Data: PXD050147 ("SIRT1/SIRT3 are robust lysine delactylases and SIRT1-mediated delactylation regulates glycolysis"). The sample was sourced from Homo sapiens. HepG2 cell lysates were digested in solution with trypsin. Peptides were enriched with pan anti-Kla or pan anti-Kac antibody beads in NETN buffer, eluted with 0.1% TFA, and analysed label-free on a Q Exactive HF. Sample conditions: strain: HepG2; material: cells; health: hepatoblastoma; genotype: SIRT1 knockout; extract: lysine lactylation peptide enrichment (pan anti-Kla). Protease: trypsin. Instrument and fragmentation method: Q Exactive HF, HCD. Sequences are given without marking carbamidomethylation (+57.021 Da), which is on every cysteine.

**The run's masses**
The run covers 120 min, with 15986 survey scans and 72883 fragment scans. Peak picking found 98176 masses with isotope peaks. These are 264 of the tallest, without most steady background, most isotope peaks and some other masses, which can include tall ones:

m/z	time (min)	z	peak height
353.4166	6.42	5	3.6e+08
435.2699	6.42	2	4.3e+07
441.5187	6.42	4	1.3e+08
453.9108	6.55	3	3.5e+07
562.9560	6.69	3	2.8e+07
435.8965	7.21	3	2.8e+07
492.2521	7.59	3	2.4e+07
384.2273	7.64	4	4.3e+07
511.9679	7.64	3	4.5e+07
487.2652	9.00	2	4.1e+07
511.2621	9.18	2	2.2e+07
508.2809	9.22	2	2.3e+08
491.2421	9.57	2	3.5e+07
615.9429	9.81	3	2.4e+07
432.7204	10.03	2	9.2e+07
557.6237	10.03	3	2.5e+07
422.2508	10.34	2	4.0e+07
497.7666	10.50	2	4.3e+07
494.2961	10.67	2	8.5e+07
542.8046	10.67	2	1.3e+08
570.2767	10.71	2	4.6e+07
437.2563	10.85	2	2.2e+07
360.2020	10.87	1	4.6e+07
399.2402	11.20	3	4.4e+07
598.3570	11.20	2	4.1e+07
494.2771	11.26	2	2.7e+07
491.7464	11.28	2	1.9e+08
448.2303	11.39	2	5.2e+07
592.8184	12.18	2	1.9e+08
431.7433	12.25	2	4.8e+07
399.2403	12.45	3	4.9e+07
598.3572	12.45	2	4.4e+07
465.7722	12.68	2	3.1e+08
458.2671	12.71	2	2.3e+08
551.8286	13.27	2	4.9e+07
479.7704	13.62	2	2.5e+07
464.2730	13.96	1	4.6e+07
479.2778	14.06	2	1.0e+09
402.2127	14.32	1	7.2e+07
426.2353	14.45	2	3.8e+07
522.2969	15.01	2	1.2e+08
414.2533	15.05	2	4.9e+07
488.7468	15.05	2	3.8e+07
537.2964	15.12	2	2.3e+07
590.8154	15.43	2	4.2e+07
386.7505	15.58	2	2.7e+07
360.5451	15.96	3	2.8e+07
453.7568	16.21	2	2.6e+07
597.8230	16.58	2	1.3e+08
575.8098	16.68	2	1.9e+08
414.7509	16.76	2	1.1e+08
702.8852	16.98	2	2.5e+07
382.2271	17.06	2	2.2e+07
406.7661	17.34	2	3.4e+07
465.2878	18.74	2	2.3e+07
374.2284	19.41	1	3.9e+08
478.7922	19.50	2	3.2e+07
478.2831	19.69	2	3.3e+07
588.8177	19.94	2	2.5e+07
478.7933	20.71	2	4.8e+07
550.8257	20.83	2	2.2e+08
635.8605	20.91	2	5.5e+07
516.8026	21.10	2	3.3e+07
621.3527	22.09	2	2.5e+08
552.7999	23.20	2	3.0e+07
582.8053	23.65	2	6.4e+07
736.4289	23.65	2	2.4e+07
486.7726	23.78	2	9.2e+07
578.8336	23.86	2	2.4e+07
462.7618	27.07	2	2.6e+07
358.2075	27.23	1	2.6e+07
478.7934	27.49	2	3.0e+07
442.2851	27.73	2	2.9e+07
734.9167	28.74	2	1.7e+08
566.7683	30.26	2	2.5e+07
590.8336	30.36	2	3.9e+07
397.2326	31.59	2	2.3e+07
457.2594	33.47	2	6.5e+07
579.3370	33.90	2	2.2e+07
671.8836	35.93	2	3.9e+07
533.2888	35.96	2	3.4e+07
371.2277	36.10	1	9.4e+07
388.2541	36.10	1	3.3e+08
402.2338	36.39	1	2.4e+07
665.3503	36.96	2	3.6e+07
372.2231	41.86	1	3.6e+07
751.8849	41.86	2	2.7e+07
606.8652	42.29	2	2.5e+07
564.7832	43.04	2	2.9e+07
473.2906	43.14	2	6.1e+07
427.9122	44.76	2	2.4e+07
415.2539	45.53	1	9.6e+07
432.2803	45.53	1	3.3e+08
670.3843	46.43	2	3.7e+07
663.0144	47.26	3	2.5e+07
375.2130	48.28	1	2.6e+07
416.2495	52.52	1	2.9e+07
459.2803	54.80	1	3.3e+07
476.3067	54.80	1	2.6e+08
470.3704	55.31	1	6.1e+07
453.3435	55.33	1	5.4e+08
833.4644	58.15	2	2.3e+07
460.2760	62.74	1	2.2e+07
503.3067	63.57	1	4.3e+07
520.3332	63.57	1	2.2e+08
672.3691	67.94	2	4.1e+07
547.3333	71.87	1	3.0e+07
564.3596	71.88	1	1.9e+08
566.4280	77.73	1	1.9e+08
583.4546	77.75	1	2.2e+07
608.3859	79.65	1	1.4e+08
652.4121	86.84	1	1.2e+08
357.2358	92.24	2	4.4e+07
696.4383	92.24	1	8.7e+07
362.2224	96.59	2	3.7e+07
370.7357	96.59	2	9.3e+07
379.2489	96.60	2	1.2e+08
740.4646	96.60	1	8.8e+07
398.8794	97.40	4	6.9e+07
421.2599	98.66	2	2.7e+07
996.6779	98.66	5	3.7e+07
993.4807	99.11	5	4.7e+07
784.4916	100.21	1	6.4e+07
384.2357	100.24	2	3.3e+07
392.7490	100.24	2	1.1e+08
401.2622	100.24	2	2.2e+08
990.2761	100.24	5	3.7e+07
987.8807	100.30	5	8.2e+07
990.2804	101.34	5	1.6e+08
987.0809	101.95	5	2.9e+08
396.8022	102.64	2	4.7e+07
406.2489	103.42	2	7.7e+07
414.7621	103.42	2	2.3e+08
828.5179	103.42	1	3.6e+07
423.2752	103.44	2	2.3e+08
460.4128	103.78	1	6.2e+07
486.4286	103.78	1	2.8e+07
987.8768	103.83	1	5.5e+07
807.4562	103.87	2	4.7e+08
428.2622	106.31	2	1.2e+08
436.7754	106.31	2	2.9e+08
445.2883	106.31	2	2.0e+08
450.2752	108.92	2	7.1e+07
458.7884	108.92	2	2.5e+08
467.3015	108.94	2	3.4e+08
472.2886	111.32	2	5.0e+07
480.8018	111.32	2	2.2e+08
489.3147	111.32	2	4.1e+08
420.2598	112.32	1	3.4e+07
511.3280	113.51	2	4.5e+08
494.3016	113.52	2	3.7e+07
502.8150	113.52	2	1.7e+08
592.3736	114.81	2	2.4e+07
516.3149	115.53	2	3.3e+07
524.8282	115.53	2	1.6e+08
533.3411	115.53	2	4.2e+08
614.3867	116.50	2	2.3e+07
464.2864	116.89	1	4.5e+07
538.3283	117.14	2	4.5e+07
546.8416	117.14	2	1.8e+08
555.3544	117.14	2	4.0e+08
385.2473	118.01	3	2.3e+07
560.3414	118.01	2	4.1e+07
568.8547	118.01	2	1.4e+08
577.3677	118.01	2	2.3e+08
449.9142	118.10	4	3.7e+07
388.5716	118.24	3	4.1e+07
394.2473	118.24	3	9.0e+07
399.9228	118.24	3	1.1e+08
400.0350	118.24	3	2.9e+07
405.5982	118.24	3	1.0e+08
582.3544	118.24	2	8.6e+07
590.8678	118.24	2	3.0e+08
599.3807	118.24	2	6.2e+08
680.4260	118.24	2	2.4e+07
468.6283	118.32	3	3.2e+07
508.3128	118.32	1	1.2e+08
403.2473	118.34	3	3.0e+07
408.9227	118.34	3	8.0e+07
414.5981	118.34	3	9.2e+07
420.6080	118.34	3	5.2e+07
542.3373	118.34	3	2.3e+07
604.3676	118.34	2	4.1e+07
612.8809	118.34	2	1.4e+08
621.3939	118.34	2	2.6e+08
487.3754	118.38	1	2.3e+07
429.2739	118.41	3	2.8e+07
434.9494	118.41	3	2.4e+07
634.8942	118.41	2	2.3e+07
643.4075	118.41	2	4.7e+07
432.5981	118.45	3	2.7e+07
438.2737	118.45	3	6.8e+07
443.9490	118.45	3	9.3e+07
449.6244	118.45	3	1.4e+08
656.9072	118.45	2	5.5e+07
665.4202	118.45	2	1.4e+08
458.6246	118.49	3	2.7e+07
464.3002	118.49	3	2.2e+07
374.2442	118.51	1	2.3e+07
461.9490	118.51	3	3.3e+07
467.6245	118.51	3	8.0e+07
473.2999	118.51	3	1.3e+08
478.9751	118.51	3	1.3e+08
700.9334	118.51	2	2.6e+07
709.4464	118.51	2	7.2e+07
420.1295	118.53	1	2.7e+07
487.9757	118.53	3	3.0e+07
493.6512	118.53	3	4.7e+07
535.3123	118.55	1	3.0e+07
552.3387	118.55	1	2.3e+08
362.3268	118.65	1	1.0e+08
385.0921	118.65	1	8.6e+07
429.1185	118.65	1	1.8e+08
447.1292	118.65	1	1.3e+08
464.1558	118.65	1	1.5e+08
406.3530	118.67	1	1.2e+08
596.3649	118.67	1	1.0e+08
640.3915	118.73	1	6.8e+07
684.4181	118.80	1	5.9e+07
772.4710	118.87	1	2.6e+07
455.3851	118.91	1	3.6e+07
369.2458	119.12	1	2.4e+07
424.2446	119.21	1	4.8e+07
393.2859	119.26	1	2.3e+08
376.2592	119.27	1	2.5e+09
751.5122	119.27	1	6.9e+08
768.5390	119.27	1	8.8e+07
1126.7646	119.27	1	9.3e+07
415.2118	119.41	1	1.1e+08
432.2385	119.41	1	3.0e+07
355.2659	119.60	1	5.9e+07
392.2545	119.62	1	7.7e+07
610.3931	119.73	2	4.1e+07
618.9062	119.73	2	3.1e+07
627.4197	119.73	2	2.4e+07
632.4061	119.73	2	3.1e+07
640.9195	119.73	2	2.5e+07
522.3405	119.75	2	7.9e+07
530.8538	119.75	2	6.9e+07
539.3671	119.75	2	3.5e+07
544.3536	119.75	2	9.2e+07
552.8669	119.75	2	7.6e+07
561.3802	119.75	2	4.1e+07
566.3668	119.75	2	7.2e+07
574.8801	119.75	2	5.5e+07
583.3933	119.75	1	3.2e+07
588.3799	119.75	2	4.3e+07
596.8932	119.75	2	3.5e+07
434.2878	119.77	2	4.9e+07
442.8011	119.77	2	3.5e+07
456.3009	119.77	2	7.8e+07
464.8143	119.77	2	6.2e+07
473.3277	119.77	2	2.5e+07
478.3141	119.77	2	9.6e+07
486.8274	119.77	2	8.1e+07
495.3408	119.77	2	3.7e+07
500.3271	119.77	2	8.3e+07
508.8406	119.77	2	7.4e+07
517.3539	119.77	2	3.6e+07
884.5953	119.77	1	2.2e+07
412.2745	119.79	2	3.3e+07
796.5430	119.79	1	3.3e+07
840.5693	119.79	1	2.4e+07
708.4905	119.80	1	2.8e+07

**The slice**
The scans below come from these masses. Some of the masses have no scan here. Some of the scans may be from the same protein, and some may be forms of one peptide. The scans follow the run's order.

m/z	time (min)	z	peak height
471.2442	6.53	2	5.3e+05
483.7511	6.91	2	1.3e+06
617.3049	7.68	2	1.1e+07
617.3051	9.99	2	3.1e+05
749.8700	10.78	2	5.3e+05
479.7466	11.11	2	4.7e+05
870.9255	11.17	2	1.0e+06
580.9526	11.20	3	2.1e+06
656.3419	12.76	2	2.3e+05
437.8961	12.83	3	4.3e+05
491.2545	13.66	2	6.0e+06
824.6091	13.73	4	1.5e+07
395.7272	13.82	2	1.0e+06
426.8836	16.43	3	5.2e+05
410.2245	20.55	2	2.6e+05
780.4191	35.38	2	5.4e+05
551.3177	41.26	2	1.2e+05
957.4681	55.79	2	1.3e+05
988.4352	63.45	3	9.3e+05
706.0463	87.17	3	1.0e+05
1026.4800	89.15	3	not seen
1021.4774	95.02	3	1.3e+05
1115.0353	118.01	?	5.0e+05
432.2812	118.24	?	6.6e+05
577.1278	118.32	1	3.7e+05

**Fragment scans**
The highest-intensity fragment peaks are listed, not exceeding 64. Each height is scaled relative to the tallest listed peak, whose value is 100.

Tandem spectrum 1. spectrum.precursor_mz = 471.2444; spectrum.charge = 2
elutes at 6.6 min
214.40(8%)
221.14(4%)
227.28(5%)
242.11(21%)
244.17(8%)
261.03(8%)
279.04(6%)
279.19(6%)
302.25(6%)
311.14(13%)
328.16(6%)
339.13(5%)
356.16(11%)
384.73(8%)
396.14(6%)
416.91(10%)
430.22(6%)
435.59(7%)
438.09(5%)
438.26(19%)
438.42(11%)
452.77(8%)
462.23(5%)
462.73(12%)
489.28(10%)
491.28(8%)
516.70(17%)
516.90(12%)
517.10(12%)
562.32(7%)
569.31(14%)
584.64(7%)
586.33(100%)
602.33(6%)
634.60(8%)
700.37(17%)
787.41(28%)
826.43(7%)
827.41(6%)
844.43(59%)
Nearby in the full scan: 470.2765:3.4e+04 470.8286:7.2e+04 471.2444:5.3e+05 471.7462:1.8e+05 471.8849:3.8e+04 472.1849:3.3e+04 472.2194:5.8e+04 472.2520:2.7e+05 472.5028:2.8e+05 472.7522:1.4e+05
Matches: {"PGSNPNK[Lactyl]R": "90%"}
Protein: Heterogeneous nuclear ribonucleoprotein L (HNRNPL, P14866)
Peak annotations: 586.33 = y4 | 844.43 = y7 | 787.41 = y6 | 242.11 = b3 | 700.37 = y5 | 569.31 = y4-NH3 | 462.73 = parent-NH3++ | 356.16 = b4 | 489.28 = y3 | 328.16 = a4 | 827.41 = y7-NH3 | 339.13 = b4-NH3

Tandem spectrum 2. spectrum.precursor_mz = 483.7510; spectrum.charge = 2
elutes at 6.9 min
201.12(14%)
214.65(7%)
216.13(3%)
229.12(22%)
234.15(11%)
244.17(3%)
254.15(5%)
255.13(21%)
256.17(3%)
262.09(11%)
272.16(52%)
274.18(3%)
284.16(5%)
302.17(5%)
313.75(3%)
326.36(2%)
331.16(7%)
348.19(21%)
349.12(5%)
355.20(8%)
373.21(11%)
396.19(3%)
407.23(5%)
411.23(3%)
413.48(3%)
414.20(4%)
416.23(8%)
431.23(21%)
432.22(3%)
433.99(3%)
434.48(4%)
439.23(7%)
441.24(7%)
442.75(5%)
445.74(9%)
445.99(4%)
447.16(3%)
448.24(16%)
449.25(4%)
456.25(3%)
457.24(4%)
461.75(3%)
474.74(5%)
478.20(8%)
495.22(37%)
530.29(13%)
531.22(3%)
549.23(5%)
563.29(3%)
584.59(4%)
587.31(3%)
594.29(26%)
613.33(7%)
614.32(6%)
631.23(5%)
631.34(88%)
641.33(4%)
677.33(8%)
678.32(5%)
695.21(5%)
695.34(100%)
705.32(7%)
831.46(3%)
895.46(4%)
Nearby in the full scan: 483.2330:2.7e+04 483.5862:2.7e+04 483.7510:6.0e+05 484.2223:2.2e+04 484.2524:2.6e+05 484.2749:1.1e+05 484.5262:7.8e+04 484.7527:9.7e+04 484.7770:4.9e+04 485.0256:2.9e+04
Matches: {"AK[Lactyl]TVM[Oxidation]NSK": "75%"}
Protein: DNA (cytosine-5)-methyltransferase 1 (DNMT1, P26358), if the peptide is right
Peak annotations: 695.34 = y6 | 631.34 = y6-CH4SO | 272.16 = b2 | 495.22 = y4 | 594.29 = y5 | 255.13 = b2-NH3 | 348.19 = y3 | 431.23 = y4-CH4SO | 448.24 = y7++ | 201.12 = int. TV | 530.29 = y5-CH4SO | 373.21 = b3 | 234.15 = y2 | 262.09 = int. M[Oxidation]N | 478.20 = y4-NH3 | 677.33 = y6-H2O | 416.23 = y7-CH4SO++ | 355.20 = b3-H2O | 331.16 = y3-NH3 | 439.23 = y7-H2O++ | 302.17 = int. K[Lactyl]T | 474.74 = parent-H2O++ | 349.12 = int. M[Oxidation]NS | 254.15 = b2-H2O | 284.16 = int. K[Lactyl]T-H2O | 678.32 = y6-NH3 | 895.46 = y7 | 244.17 = a2 | 831.46 = y7-CH4SO | 274.18 = int. K[Lactyl]T-CO | 216.13 = y2-H2O

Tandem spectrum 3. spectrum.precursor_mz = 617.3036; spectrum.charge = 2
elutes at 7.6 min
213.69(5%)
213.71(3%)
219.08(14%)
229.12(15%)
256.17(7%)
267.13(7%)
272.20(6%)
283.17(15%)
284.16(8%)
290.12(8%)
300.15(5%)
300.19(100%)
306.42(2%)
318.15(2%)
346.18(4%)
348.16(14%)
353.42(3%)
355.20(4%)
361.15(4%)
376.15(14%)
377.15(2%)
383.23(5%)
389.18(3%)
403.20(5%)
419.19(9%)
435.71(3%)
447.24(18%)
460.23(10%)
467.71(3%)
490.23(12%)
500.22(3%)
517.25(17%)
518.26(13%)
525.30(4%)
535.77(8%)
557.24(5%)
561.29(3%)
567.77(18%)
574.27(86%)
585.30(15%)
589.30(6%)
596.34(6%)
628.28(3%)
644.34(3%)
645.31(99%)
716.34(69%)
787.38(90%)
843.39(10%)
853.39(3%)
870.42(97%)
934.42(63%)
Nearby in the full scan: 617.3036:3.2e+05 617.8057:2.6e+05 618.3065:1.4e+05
Matches: {"VK[Lactyl]M[Oxidation]AAAGGGGGGGR": "90%"}
Protein: Heterogeneous nuclear ribonucleoprotein L (HNRNPL, P14866)
Peak annotations: 300.19 = b2 | 645.31 = y9 | 870.42 = b10-H2O | 787.38 = y11 | 574.27 = y8 | 716.34 = y10 | 934.42 = y12 | 567.77 = y13++ | 517.25 = y7 | 585.30 = parent-CH4SO++ | 283.17 = b2-NH3 | 219.08 = int. M[Oxidation]A | 348.16 = int. K[Lactyl]M[Oxidation] | 518.26 = b4 | 490.23 = int. K[Lactyl]M[Oxidation]AA | 460.23 = y6 | 419.19 = int. K[Lactyl]M[Oxidation]A | 290.12 = int. M[Oxidation]AA | 535.77 = y13-CH4SO++ | 596.34 = b6-CH4SO | 272.20 = a2 | 589.30 = b5 | 403.20 = y5 | 383.23 = b3-CH4SO | 557.24 = y8-NH3 | 525.30 = b5-CH4SO | 361.15 = int. M[Oxidation]AAA | 346.18 = y4 | 628.28 = y9-NH3 | 435.71 = b10-H2O++ | 500.22 = y7-NH3 | 467.71 = y12++

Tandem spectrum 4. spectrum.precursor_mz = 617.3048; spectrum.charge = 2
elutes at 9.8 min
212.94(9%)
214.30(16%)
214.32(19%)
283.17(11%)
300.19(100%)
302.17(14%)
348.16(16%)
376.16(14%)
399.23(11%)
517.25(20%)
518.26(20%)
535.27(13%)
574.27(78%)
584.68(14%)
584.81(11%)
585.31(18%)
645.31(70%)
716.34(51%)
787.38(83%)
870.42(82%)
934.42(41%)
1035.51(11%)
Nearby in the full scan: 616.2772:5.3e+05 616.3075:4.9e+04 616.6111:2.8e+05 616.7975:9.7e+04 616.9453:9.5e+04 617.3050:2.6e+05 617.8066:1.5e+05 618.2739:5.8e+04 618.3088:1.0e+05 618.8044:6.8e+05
Matches: {"VK[Lactyl]M[Oxidation]AAAGGGGGGGR": "40%"}
Protein: Heterogeneous nuclear ribonucleoprotein L (HNRNPL, P14866), if the peptide is right
Peak annotations: 300.19 = b2 | 787.38 = y11 | 870.42 = b10-H2O | 574.27 = y8 | 645.31 = y9 | 716.34 = y10 | 934.42 = y12 | 518.26 = b4 | 517.25 = y7 | 585.31 = parent-CH4SO++ | 348.16 = int. K[Lactyl]M[Oxidation] | 283.17 = b2-NH3

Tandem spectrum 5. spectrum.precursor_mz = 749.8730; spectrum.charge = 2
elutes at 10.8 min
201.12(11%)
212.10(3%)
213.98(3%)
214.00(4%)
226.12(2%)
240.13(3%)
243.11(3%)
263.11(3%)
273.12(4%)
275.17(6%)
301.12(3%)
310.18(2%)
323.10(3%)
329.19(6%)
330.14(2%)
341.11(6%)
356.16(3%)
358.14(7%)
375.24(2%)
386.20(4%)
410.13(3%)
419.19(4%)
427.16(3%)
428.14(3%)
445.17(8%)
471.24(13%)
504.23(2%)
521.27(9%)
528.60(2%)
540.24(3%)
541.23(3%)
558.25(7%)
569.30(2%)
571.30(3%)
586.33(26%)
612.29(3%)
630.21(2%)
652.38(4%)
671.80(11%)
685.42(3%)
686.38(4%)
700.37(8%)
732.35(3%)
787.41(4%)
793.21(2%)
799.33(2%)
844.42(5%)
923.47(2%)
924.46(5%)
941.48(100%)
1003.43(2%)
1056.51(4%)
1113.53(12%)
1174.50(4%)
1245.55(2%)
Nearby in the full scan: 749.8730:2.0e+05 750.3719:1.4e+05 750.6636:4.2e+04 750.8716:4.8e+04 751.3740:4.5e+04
Compared with scan 1, the neutral mass is about 557.26 Da heavier. Recurring here: scan 1's y4, y5, y6 and y7.
Matches: {"LSGQGDPGSNPNK[Lactyl]R": "90%"}
Protein: Heterogeneous nuclear ribonucleoprotein L (HNRNPL, P14866)
Peak annotations: 941.48 = y8 | 586.33 = y4 | 471.24 = y8++ | 1113.53 = y10 | 201.12 = b2 | 700.37 = y5 | 358.14 = int. GQGD | 558.25 = b6 | 844.42 = y7 | 924.46 = y8-NH3 | 1056.51 = y9 | 386.20 = b4 | 273.12 = int. SGQ | 787.41 = y6 | 301.12 = int. QGD | 356.16 = int. PGSN | 243.11 = int. GQG | 540.24 = b6-H2O | 612.29 = y11-H2O++ | 541.23 = b6-NH3 | 240.13 = b3-H2O | 212.10 = int. NP | 923.47 = y8-H2O | 375.24 = y2 | 569.30 = y4-NH3

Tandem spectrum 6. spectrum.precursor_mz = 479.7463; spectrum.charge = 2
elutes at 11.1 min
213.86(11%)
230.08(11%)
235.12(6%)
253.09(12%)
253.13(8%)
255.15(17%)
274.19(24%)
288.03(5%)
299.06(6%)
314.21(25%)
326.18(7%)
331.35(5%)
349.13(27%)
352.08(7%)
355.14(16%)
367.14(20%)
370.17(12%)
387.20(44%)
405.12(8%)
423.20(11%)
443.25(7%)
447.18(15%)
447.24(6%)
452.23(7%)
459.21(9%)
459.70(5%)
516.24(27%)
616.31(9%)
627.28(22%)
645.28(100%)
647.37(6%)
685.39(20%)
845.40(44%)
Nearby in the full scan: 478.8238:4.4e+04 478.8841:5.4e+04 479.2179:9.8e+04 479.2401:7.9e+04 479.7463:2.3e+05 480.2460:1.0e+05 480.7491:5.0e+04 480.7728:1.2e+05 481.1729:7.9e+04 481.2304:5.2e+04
Matches: {"LK[Lactyl]EEPDR": "75%"}
Protein: DNA (cytosine-5)-methyltransferase 1 (DNMT1, P26358), if the peptide is right
Peak annotations: 645.28 = y5 | 387.20 = y3 | 845.40 = y6 | 516.24 = y4 | 314.21 = b2 | 627.28 = y5-H2O | 370.17 = y3-NH3 | 423.20 = y6++ | 459.21 = int. K[Lactyl]EE | 443.25 = b3

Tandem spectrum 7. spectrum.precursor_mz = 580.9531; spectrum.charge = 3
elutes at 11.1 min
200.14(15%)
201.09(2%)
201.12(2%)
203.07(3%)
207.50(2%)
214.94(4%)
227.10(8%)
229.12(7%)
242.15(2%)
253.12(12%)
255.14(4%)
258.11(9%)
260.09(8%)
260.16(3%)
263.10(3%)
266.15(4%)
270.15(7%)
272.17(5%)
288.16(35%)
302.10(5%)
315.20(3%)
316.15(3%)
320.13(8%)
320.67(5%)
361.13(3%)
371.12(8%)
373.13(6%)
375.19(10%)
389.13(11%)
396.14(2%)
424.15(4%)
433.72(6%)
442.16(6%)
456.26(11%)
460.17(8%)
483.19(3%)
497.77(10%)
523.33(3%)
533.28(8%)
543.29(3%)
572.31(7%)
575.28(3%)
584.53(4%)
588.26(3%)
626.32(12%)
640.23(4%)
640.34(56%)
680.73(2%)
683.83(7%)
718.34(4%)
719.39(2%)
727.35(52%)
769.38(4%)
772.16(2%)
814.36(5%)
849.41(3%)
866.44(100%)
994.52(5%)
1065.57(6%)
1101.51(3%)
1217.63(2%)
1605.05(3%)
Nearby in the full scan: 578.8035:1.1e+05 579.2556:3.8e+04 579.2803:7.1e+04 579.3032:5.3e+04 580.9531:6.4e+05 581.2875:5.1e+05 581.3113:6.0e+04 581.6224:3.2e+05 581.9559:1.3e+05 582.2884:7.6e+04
Matches: {"SK[Lactyl]SDGEAKPEPSPSPR": "75%"}
Protein: DNA (cytosine-5)-methyltransferase 1 (DNMT1, P26358), if the peptide is right
Peak annotations: 866.44 = y8 | 640.34 = y6 | 727.35 = y14++ | 288.16 = b2 | 200.14 = int. AK | 626.32 = y12++ | 389.13 = int. SDGE | 456.26 = y4 | 497.77 = y9++ | 375.19 = b3 | 258.11 = int. GEA | 227.10 = int. PE | 260.09 = int. SDG | 533.28 = y10++ | 683.83 = y13++ | 270.15 = b2-H2O | 433.72 = y8++ | 1065.57 = y10 | 373.13 = int. DGEA | 320.67 = y6++ | 994.52 = y9 | 272.17 = y2 | 302.10 = int. DGE | 769.38 = y7 | 255.14 = y2-NH3 | 718.34 = y14-H2O++ | 260.16 = a2 | 203.07 = int. SD | 543.29 = y5 | 575.28 = parent-NH3+++ | 1101.51 = b10 | 849.41 = y8-NH3 | 201.09 = int. EA

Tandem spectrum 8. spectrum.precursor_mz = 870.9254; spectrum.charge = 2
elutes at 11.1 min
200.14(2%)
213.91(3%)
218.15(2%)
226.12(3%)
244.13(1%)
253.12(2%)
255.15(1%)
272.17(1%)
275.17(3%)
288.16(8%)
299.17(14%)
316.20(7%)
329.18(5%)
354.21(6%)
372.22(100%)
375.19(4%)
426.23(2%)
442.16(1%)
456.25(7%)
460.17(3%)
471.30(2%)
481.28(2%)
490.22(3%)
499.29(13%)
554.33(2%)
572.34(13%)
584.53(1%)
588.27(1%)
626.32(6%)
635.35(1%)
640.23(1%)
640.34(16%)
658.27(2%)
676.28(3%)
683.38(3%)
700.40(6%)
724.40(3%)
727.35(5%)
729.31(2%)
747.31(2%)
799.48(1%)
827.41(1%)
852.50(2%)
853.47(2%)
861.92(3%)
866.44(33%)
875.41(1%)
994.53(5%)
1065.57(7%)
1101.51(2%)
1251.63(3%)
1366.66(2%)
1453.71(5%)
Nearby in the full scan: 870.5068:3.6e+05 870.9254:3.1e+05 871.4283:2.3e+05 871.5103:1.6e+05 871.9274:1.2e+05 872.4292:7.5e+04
Matches: {"SK[Lactyl]SDGEAKPEPSPSPR": "75%"}
Protein: DNA (cytosine-5)-methyltransferase 1 (DNMT1, P26358), if the peptide is right
Peak annotations: 866.44 = y8 | 640.34 = y6 | 288.16 = b2 | 456.25 = y4 | 1065.57 = y10 | 626.32 = y12++ | 994.53 = y9 | 329.18 = int. EAK | 1453.71 = y14 | 727.35 = y14++ | 375.19 = b3 | 1251.63 = y12 | 861.92 = parent-H2O++ | 676.28 = b6 | 490.22 = b4 | 1101.51 = b10 | 1366.66 = y13 | 426.23 = int. EAKP | 747.31 = b7 | 729.31 = b7-H2O | 658.27 = b6-H2O | 827.41 = y15++ | 255.15 = y2-NH3 | 875.41 = b8 | 272.17 = y2

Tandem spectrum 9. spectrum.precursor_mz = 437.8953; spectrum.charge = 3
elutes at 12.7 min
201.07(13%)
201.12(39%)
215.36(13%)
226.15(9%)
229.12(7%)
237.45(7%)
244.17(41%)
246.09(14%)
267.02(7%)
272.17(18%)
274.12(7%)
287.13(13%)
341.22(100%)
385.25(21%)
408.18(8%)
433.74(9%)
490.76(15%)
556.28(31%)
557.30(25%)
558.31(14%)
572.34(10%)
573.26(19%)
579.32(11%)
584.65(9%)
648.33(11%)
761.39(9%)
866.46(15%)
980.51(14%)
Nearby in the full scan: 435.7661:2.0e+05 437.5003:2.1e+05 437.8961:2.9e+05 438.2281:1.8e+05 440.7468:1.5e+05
Matches: {"TVMNSK[Lactyl]THPPK": "75%"}
Protein: DNA (cytosine-5)-methyltransferase 1 (DNMT1, P26358), if the peptide is right
Peak annotations: 341.22 = y3 | 244.17 = y2 | 201.12 = b2 | 556.28 = y9++ | 490.76 = y8++ | 866.46 = y7 | 246.09 = int. MN | 980.51 = y8 | 579.32 = y5 | 226.15 = y2-H2O | 433.74 = y7++

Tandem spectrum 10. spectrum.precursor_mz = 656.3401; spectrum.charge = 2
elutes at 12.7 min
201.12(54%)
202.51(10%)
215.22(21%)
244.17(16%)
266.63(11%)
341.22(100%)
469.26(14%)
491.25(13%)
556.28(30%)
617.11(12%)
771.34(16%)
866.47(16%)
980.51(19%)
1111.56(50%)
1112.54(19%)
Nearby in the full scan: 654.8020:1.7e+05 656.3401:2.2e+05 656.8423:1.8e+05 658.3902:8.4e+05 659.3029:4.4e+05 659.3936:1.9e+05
Matches: {"TVMNSK[Lactyl]THPPK": "70%"}
Protein: DNA (cytosine-5)-methyltransferase 1 (DNMT1, P26358), if the peptide is right
Peak annotations: 341.22 = y3 | 201.12 = b2 | 1111.56 = y9 | 556.28 = y9++ | 980.51 = y8 | 866.47 = y7 | 244.17 = y2

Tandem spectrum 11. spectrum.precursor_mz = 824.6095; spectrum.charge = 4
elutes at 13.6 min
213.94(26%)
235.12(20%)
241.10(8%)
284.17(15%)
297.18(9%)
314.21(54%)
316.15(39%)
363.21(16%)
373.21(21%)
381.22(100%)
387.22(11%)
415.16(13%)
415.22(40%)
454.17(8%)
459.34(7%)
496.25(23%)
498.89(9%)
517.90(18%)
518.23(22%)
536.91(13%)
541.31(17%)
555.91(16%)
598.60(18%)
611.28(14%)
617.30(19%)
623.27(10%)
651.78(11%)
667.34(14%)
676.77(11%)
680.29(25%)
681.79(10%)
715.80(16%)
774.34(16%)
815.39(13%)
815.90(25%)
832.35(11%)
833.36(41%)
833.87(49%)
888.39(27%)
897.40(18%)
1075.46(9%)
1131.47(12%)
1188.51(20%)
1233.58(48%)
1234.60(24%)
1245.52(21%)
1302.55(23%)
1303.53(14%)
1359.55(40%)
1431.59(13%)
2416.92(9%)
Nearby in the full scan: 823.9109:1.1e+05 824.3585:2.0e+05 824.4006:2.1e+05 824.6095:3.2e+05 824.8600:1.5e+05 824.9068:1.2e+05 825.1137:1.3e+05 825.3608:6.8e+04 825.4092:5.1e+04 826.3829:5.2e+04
Matches: {"LK[Lactyl]TDNAGDQHGGGGGGGGGAGAAGGGGGGENYDDPHK isolated at M+1": "90%"}
Protein: Heterogeneous nuclear ribonucleoprotein L (HNRNPL, P14866)
Peak annotations: 381.22 = y3 | 314.21 = b2 | 833.87 = b19++ isotope | 833.36 = b19++ | 1359.55 = y14 | 888.39 = y7 | 680.29 = y14++ | 1302.55 = y13 | 496.25 = y4 | 518.23 = b17+++ isotope | 1245.52 = y12 | 235.12 = int. PH | 1188.51 = y11 | 897.40 = b21++ | 517.90 = b17+++ | 598.60 = b21+++ | 715.80 = y15++ | 555.91 = b19+++ | 363.21 = y3-H2O | 774.34 = y6 | 284.17 = y2 | 611.28 = y5 | 536.91 = b18+++ | 1431.59 = y34-H2O++ | 1131.47 = y10 | 651.78 = y13++ | 623.27 = y12++ | 297.18 = b2-NH3 | 498.89 = b16+++

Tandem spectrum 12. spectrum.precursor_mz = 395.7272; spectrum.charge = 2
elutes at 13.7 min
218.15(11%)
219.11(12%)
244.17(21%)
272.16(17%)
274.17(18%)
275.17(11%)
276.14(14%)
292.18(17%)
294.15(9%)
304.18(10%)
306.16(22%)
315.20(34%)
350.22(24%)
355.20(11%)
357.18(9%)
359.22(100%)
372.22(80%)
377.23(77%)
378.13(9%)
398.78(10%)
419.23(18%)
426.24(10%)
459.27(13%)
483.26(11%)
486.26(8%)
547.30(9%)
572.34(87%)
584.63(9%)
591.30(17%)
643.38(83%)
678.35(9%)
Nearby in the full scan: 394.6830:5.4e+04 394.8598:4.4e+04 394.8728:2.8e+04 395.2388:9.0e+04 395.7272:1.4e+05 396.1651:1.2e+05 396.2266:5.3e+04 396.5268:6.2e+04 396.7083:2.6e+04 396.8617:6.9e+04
Matches: {"FAK[Lactyl]GPAK": "90%"}
Protein: DNA (cytosine-5)-methyltransferase 1 (DNMT1, P26358)
Peak annotations: 572.34 = y5 | 643.38 = y6 | 372.22 = y4 | 315.20 = y3 | 244.17 = int. AK[Lactyl]-CO | 419.23 = b3 | 272.16 = int. AK[Lactyl] | 219.11 = b2 | 218.15 = y2 | 426.24 = int. AK[Lactyl]GP

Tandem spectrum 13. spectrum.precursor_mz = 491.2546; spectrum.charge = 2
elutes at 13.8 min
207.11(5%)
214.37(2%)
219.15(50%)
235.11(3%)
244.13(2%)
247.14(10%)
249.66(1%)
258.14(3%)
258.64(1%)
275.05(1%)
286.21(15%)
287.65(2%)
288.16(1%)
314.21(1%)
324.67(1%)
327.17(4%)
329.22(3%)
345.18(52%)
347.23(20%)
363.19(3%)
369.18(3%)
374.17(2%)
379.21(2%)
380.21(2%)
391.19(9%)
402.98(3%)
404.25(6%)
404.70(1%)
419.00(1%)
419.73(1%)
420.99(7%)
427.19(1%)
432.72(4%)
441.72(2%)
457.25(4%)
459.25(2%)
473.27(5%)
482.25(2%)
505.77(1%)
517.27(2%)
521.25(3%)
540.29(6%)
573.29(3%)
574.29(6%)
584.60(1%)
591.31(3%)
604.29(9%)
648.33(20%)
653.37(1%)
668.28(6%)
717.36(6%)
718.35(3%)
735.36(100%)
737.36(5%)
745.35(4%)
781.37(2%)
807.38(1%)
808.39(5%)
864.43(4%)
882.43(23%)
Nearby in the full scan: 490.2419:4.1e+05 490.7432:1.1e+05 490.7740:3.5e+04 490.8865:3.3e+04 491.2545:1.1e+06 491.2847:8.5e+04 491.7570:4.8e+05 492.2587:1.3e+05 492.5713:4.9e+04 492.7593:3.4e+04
Matches: {"VFSGK[Lactyl]SER": "75%"}
Protein: Heterogeneous nuclear ribonucleoprotein L (HNRNPL, P14866), if the peptide is right
Peak annotations: 735.36 = y6 | 345.18 = int. SGK[Lactyl] | 219.15 = a2 | 882.43 = y7 | 648.33 = y5 | 247.14 = b2 | 391.19 = b4 | 574.29 = b5-NH3 | 207.11 = int. FS-CO | 432.72 = y7-H2O++ | 327.17 = int. SGK[Lactyl]-H2O | 864.43 = y7-H2O | 235.11 = int. FS | 591.31 = b5 | 258.14 = int. GK[Lactyl] | 374.17 = y3-NH3 | 287.65 = b5-NH3++ | 441.72 = y7++ | 482.25 = parent-H2O++ | 807.38 = b7 | 288.16 = int. K[Lactyl]S

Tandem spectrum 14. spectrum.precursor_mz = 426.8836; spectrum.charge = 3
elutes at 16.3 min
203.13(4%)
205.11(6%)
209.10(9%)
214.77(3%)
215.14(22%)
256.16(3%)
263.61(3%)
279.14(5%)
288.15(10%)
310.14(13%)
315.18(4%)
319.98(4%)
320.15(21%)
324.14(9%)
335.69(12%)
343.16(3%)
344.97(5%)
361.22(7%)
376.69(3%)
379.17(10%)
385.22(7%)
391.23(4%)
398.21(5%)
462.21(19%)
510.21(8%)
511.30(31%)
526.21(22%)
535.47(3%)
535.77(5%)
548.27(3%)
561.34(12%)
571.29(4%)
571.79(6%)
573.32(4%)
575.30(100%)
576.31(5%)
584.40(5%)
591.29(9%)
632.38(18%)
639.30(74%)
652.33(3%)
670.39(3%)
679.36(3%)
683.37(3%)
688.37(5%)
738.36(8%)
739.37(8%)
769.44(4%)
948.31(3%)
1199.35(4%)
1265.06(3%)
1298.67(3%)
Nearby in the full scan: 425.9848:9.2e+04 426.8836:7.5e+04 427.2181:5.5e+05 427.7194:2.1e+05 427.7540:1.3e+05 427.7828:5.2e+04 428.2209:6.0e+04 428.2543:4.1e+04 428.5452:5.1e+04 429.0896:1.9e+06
Matches: {"HAWDHAK[Lactyl]SVR": "90%"}
Protein: Nucleolar protein 16 (NOP16, Q9Y3C1)
Peak annotations: 632.38 = y5 | 561.34 = y4 | 209.10 = b2 | 324.14 = b5++ | 510.21 = b4 | 361.22 = y3 | 385.22 = y6++ | 535.77 = y8++ | 769.44 = y6 | 571.29 = y9++

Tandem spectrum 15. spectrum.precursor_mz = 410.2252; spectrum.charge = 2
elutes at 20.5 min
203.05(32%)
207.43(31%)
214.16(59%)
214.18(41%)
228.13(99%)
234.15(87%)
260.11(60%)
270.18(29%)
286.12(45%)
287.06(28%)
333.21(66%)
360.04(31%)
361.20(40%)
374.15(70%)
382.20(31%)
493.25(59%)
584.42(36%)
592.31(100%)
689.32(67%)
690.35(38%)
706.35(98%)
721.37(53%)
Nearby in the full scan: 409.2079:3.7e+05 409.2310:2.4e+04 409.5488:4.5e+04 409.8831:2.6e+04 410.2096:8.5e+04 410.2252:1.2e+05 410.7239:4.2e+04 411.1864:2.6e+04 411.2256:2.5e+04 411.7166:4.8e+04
Matches: {"LNVCVSK": "99%"}
Protein: Heterogeneous nuclear ribonucleoprotein L (HNRNPL, P14866) (or a close relative)
Peak annotations: 592.31 = y5 | 228.13 = b2 | 706.35 = y6 | 234.15 = y2 | 374.15 = int. NVC | 689.32 = y6-NH3 | 333.21 = y3 | 260.11 = int. VC | 493.25 = y4

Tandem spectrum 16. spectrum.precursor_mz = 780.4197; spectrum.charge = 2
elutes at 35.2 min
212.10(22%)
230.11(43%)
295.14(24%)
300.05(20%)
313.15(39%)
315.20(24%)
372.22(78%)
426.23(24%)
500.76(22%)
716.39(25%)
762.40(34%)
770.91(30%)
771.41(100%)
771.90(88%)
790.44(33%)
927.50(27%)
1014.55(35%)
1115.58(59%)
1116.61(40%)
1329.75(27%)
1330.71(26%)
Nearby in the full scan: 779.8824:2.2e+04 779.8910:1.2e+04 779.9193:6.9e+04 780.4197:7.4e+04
Matches: {"QTTITSHFAK[Lactyl]GPAK isolated at M+1": "90%"}
Protein: DNA (cytosine-5)-methyltransferase 1 (DNMT1, P26358)
Peak annotations: 771.41 = parent-H2O++ isotope | 372.22 = y4 | 1115.58 = y10 | 230.11 = b2 | 313.15 = b3-H2O | 1014.55 = y9 | 790.44 = y7 | 770.91 = parent-H2O++ | 927.50 = y8 | 426.23 = b4-H2O | 315.20 = y3 | 212.10 = b2-H2O

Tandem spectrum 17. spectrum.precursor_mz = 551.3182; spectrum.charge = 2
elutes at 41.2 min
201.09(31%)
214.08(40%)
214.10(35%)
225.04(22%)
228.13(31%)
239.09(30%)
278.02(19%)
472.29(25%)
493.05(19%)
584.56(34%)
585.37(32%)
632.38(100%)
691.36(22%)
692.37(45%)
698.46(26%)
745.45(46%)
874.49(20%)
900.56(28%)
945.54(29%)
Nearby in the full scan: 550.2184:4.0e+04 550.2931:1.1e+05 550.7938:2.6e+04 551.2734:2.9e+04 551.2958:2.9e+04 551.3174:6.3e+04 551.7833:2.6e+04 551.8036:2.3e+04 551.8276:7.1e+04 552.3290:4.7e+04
Matches: {"GVAELGVTK[Lactyl]R": "35%"}
Protein: Protein FAM32A (FAM32A, Q9Y421), if the peptide is right
Peak annotations: 632.38 = y5 | 745.45 = y6 | 228.13 = b3 | 945.54 = y8 | 874.49 = y7

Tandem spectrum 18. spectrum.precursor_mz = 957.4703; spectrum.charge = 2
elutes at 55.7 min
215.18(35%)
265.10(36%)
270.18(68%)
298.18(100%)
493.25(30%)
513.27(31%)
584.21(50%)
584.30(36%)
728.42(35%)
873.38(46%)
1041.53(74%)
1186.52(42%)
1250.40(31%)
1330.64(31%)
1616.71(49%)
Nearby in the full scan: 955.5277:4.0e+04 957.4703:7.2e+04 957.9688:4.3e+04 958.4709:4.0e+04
Matches: {"PK[Lactyl]SQACEPSEPEIEIK": "40%"}
Protein: DNA (cytosine-5)-methyltransferase 1 (DNMT1, P26358), if the peptide is right
Peak annotations: 298.18 = b2 | 1041.53 = y9 | 270.18 = a2 | 873.38 = b7 | 1186.52 = b10 | 584.30 = b5 | 728.42 = y6 | 513.27 = b4 | 1330.64 = y11

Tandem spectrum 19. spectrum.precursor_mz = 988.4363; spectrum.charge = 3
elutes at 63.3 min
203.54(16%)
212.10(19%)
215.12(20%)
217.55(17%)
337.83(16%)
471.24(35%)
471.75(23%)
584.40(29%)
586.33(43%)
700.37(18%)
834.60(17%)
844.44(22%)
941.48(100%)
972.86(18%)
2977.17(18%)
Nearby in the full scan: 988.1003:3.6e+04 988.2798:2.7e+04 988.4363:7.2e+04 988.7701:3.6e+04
Matches: {"NDQDTWDYTNPNLSGQGDPGSNPNK[Lactyl]R isolated at M+1": "40%"}
Protein: Heterogeneous nuclear ribonucleoprotein L (HNRNPL, P14866), if the peptide is right
Peak annotations: 941.48 = y8 | 586.33 = y4 | 471.24 = y8++ | 844.44 = y7 | 212.10 = int. NP | 700.37 = y5

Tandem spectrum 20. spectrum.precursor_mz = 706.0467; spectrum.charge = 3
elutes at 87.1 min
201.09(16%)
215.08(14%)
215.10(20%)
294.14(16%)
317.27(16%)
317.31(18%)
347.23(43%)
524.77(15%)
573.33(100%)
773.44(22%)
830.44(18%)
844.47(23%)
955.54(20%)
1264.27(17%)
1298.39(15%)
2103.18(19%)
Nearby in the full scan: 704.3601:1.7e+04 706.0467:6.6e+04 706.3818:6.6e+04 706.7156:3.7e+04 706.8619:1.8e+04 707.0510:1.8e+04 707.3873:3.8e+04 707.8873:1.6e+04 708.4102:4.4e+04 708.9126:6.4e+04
Matches: {"KPYVLNDLEAEASLPEK[Lactyl]K": "35%"}
Protein: Nucleolar protein 16 (NOP16, Q9Y3C1), if the peptide is right
Peak annotations: 573.33 = y4 | 347.23 = y2 | 844.47 = y7 | 773.44 = y6 | 830.44 = b7 | 201.09 = int. EA

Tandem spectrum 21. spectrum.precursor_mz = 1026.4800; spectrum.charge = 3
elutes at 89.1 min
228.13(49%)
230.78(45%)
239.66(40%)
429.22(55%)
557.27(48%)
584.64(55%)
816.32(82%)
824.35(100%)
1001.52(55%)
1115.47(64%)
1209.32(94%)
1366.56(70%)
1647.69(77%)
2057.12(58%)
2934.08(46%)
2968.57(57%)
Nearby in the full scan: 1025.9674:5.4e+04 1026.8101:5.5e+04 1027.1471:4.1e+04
Matches: {"LNVCVSK[Lactyl]QPAIM[Oxidation]PGQSYGLEDGSCSYK isolated at M+1": "40%"}
Protein: Heterogeneous nuclear ribonucleoprotein L (HNRNPL, P14866), if the peptide is right
Peak annotations: 824.35 = y15++ | 816.32 = y7 | 1647.69 = y15 | 1115.47 = y10 | 429.22 = int. PAIM[Oxidation] | 1001.52 = b8 | 228.13 = b2

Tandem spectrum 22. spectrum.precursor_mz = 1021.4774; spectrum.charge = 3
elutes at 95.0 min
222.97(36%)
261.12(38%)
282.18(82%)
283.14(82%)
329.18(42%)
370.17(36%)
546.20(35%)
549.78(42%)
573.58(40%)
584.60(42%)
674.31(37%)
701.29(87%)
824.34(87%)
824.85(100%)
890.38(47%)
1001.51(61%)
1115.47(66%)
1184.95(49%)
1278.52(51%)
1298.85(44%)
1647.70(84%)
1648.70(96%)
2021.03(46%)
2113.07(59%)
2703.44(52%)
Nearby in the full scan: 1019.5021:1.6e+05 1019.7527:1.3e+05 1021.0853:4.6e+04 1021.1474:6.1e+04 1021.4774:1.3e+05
Matches: {"LNVCVSK[Lactyl]QPAIMPGQSYGLEDGSCSYK isolated at M+2": "40%"}
Protein: Heterogeneous nuclear ribonucleoprotein L (HNRNPL, P14866), if the peptide is right
Peak annotations: 824.85 = y15++ isotope | 1648.70 = y15 isotope | 701.29 = y6 | 824.34 = y15++ | 1647.70 = y15 | 283.14 = int. PGQ | 1115.47 = y10 | 1001.51 = b8 | 1278.52 = y11 | 549.78 = b9++ | 370.17 = int. PGQS

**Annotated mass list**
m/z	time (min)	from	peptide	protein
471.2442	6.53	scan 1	PGSNPNK[Lactyl]R	HNRNPL
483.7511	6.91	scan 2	AK[Lactyl]TVM[Oxidation]NSK (uncertain)	DNMT1, if the peptide is right
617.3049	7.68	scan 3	VK[Lactyl]M[Oxidation]AAAGGGGGGGR	HNRNPL
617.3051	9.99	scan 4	VK[Lactyl]M[Oxidation]AAAGGGGGGGR (only a guess)	HNRNPL, if the peptide is right
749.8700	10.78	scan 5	LSGQGDPGSNPNK[Lactyl]R	HNRNPL
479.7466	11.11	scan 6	LK[Lactyl]EEPDR (uncertain)	DNMT1, if the peptide is right
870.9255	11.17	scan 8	SK[Lactyl]SDGEAKPEPSPSPR (uncertain)	DNMT1, if the peptide is right
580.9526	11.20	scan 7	SK[Lactyl]SDGEAKPEPSPSPR (uncertain)	DNMT1, if the peptide is right
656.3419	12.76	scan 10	TVMNSK[Lactyl]THPPK (uncertain)	DNMT1, if the peptide is right
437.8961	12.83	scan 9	TVMNSK[Lactyl]THPPK (uncertain)	DNMT1, if the peptide is right
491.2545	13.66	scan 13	VFSGK[Lactyl]SER (uncertain)	HNRNPL, if the peptide is right
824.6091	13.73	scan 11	LK[Lactyl]TDNAGDQHGGGGGGGGGAGAAGGGGGGENYDDPHK isolated at M+1	HNRNPL
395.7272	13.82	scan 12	FAK[Lactyl]GPAK	DNMT1
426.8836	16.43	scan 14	HAWDHAK[Lactyl]SVR	NOP16
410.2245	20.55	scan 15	LNVCVSK	HNRNPL (or a close relative)
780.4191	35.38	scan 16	QTTITSHFAK[Lactyl]GPAK isolated at M+1	DNMT1
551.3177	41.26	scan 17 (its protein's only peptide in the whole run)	GVAELGVTK[Lactyl]R (only a guess)	FAM32A, if the peptide is right (rests on one peptide)
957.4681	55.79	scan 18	PK[Lactyl]SQACEPSEPEIEIK (only a guess)	DNMT1, if the peptide is right
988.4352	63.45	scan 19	NDQDTWDYTNPNLSGQGDPGSNPNK[Lactyl]R isolated at M+1 (only a guess)	HNRNPL, if the peptide is right
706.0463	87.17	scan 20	KPYVLNDLEAEASLPEK[Lactyl]K (only a guess)	NOP16, if the peptide is right
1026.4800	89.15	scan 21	LNVCVSK[Lactyl]QPAIM[Oxidation]PGQSYGLEDGSCSYK isolated at M+1 (only a guess)	HNRNPL, if the peptide is right
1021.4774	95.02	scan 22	LNVCVSK[Lactyl]QPAIMPGQSYGLEDGSCSYK isolated at M+2 (only a guess)	HNRNPL, if the peptide is right
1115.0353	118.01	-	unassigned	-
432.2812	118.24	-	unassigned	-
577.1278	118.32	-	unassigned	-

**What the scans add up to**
- Scans 1, 3, 5, 11 and 15: 5 peptides of Heterogeneous nuclear ribonucleoprotein L (HNRNPL, P14866). These scans cover residues 33-46, 61-97, 290-303 and 449-455 of its 589 residues. 1 of the peptides could also come from a close relative. Scans 4, 13, 19, 21 and 22 may belong here too.
- Scans 12 and 16: 2 peptides of DNA (cytosine-5)-methyltransferase 1 (DNMT1, P26358). These scans cover residues 164-177 of its 1616 residues. Scans 2, 6, 7, 8, 9, 10 and 18 may belong here too.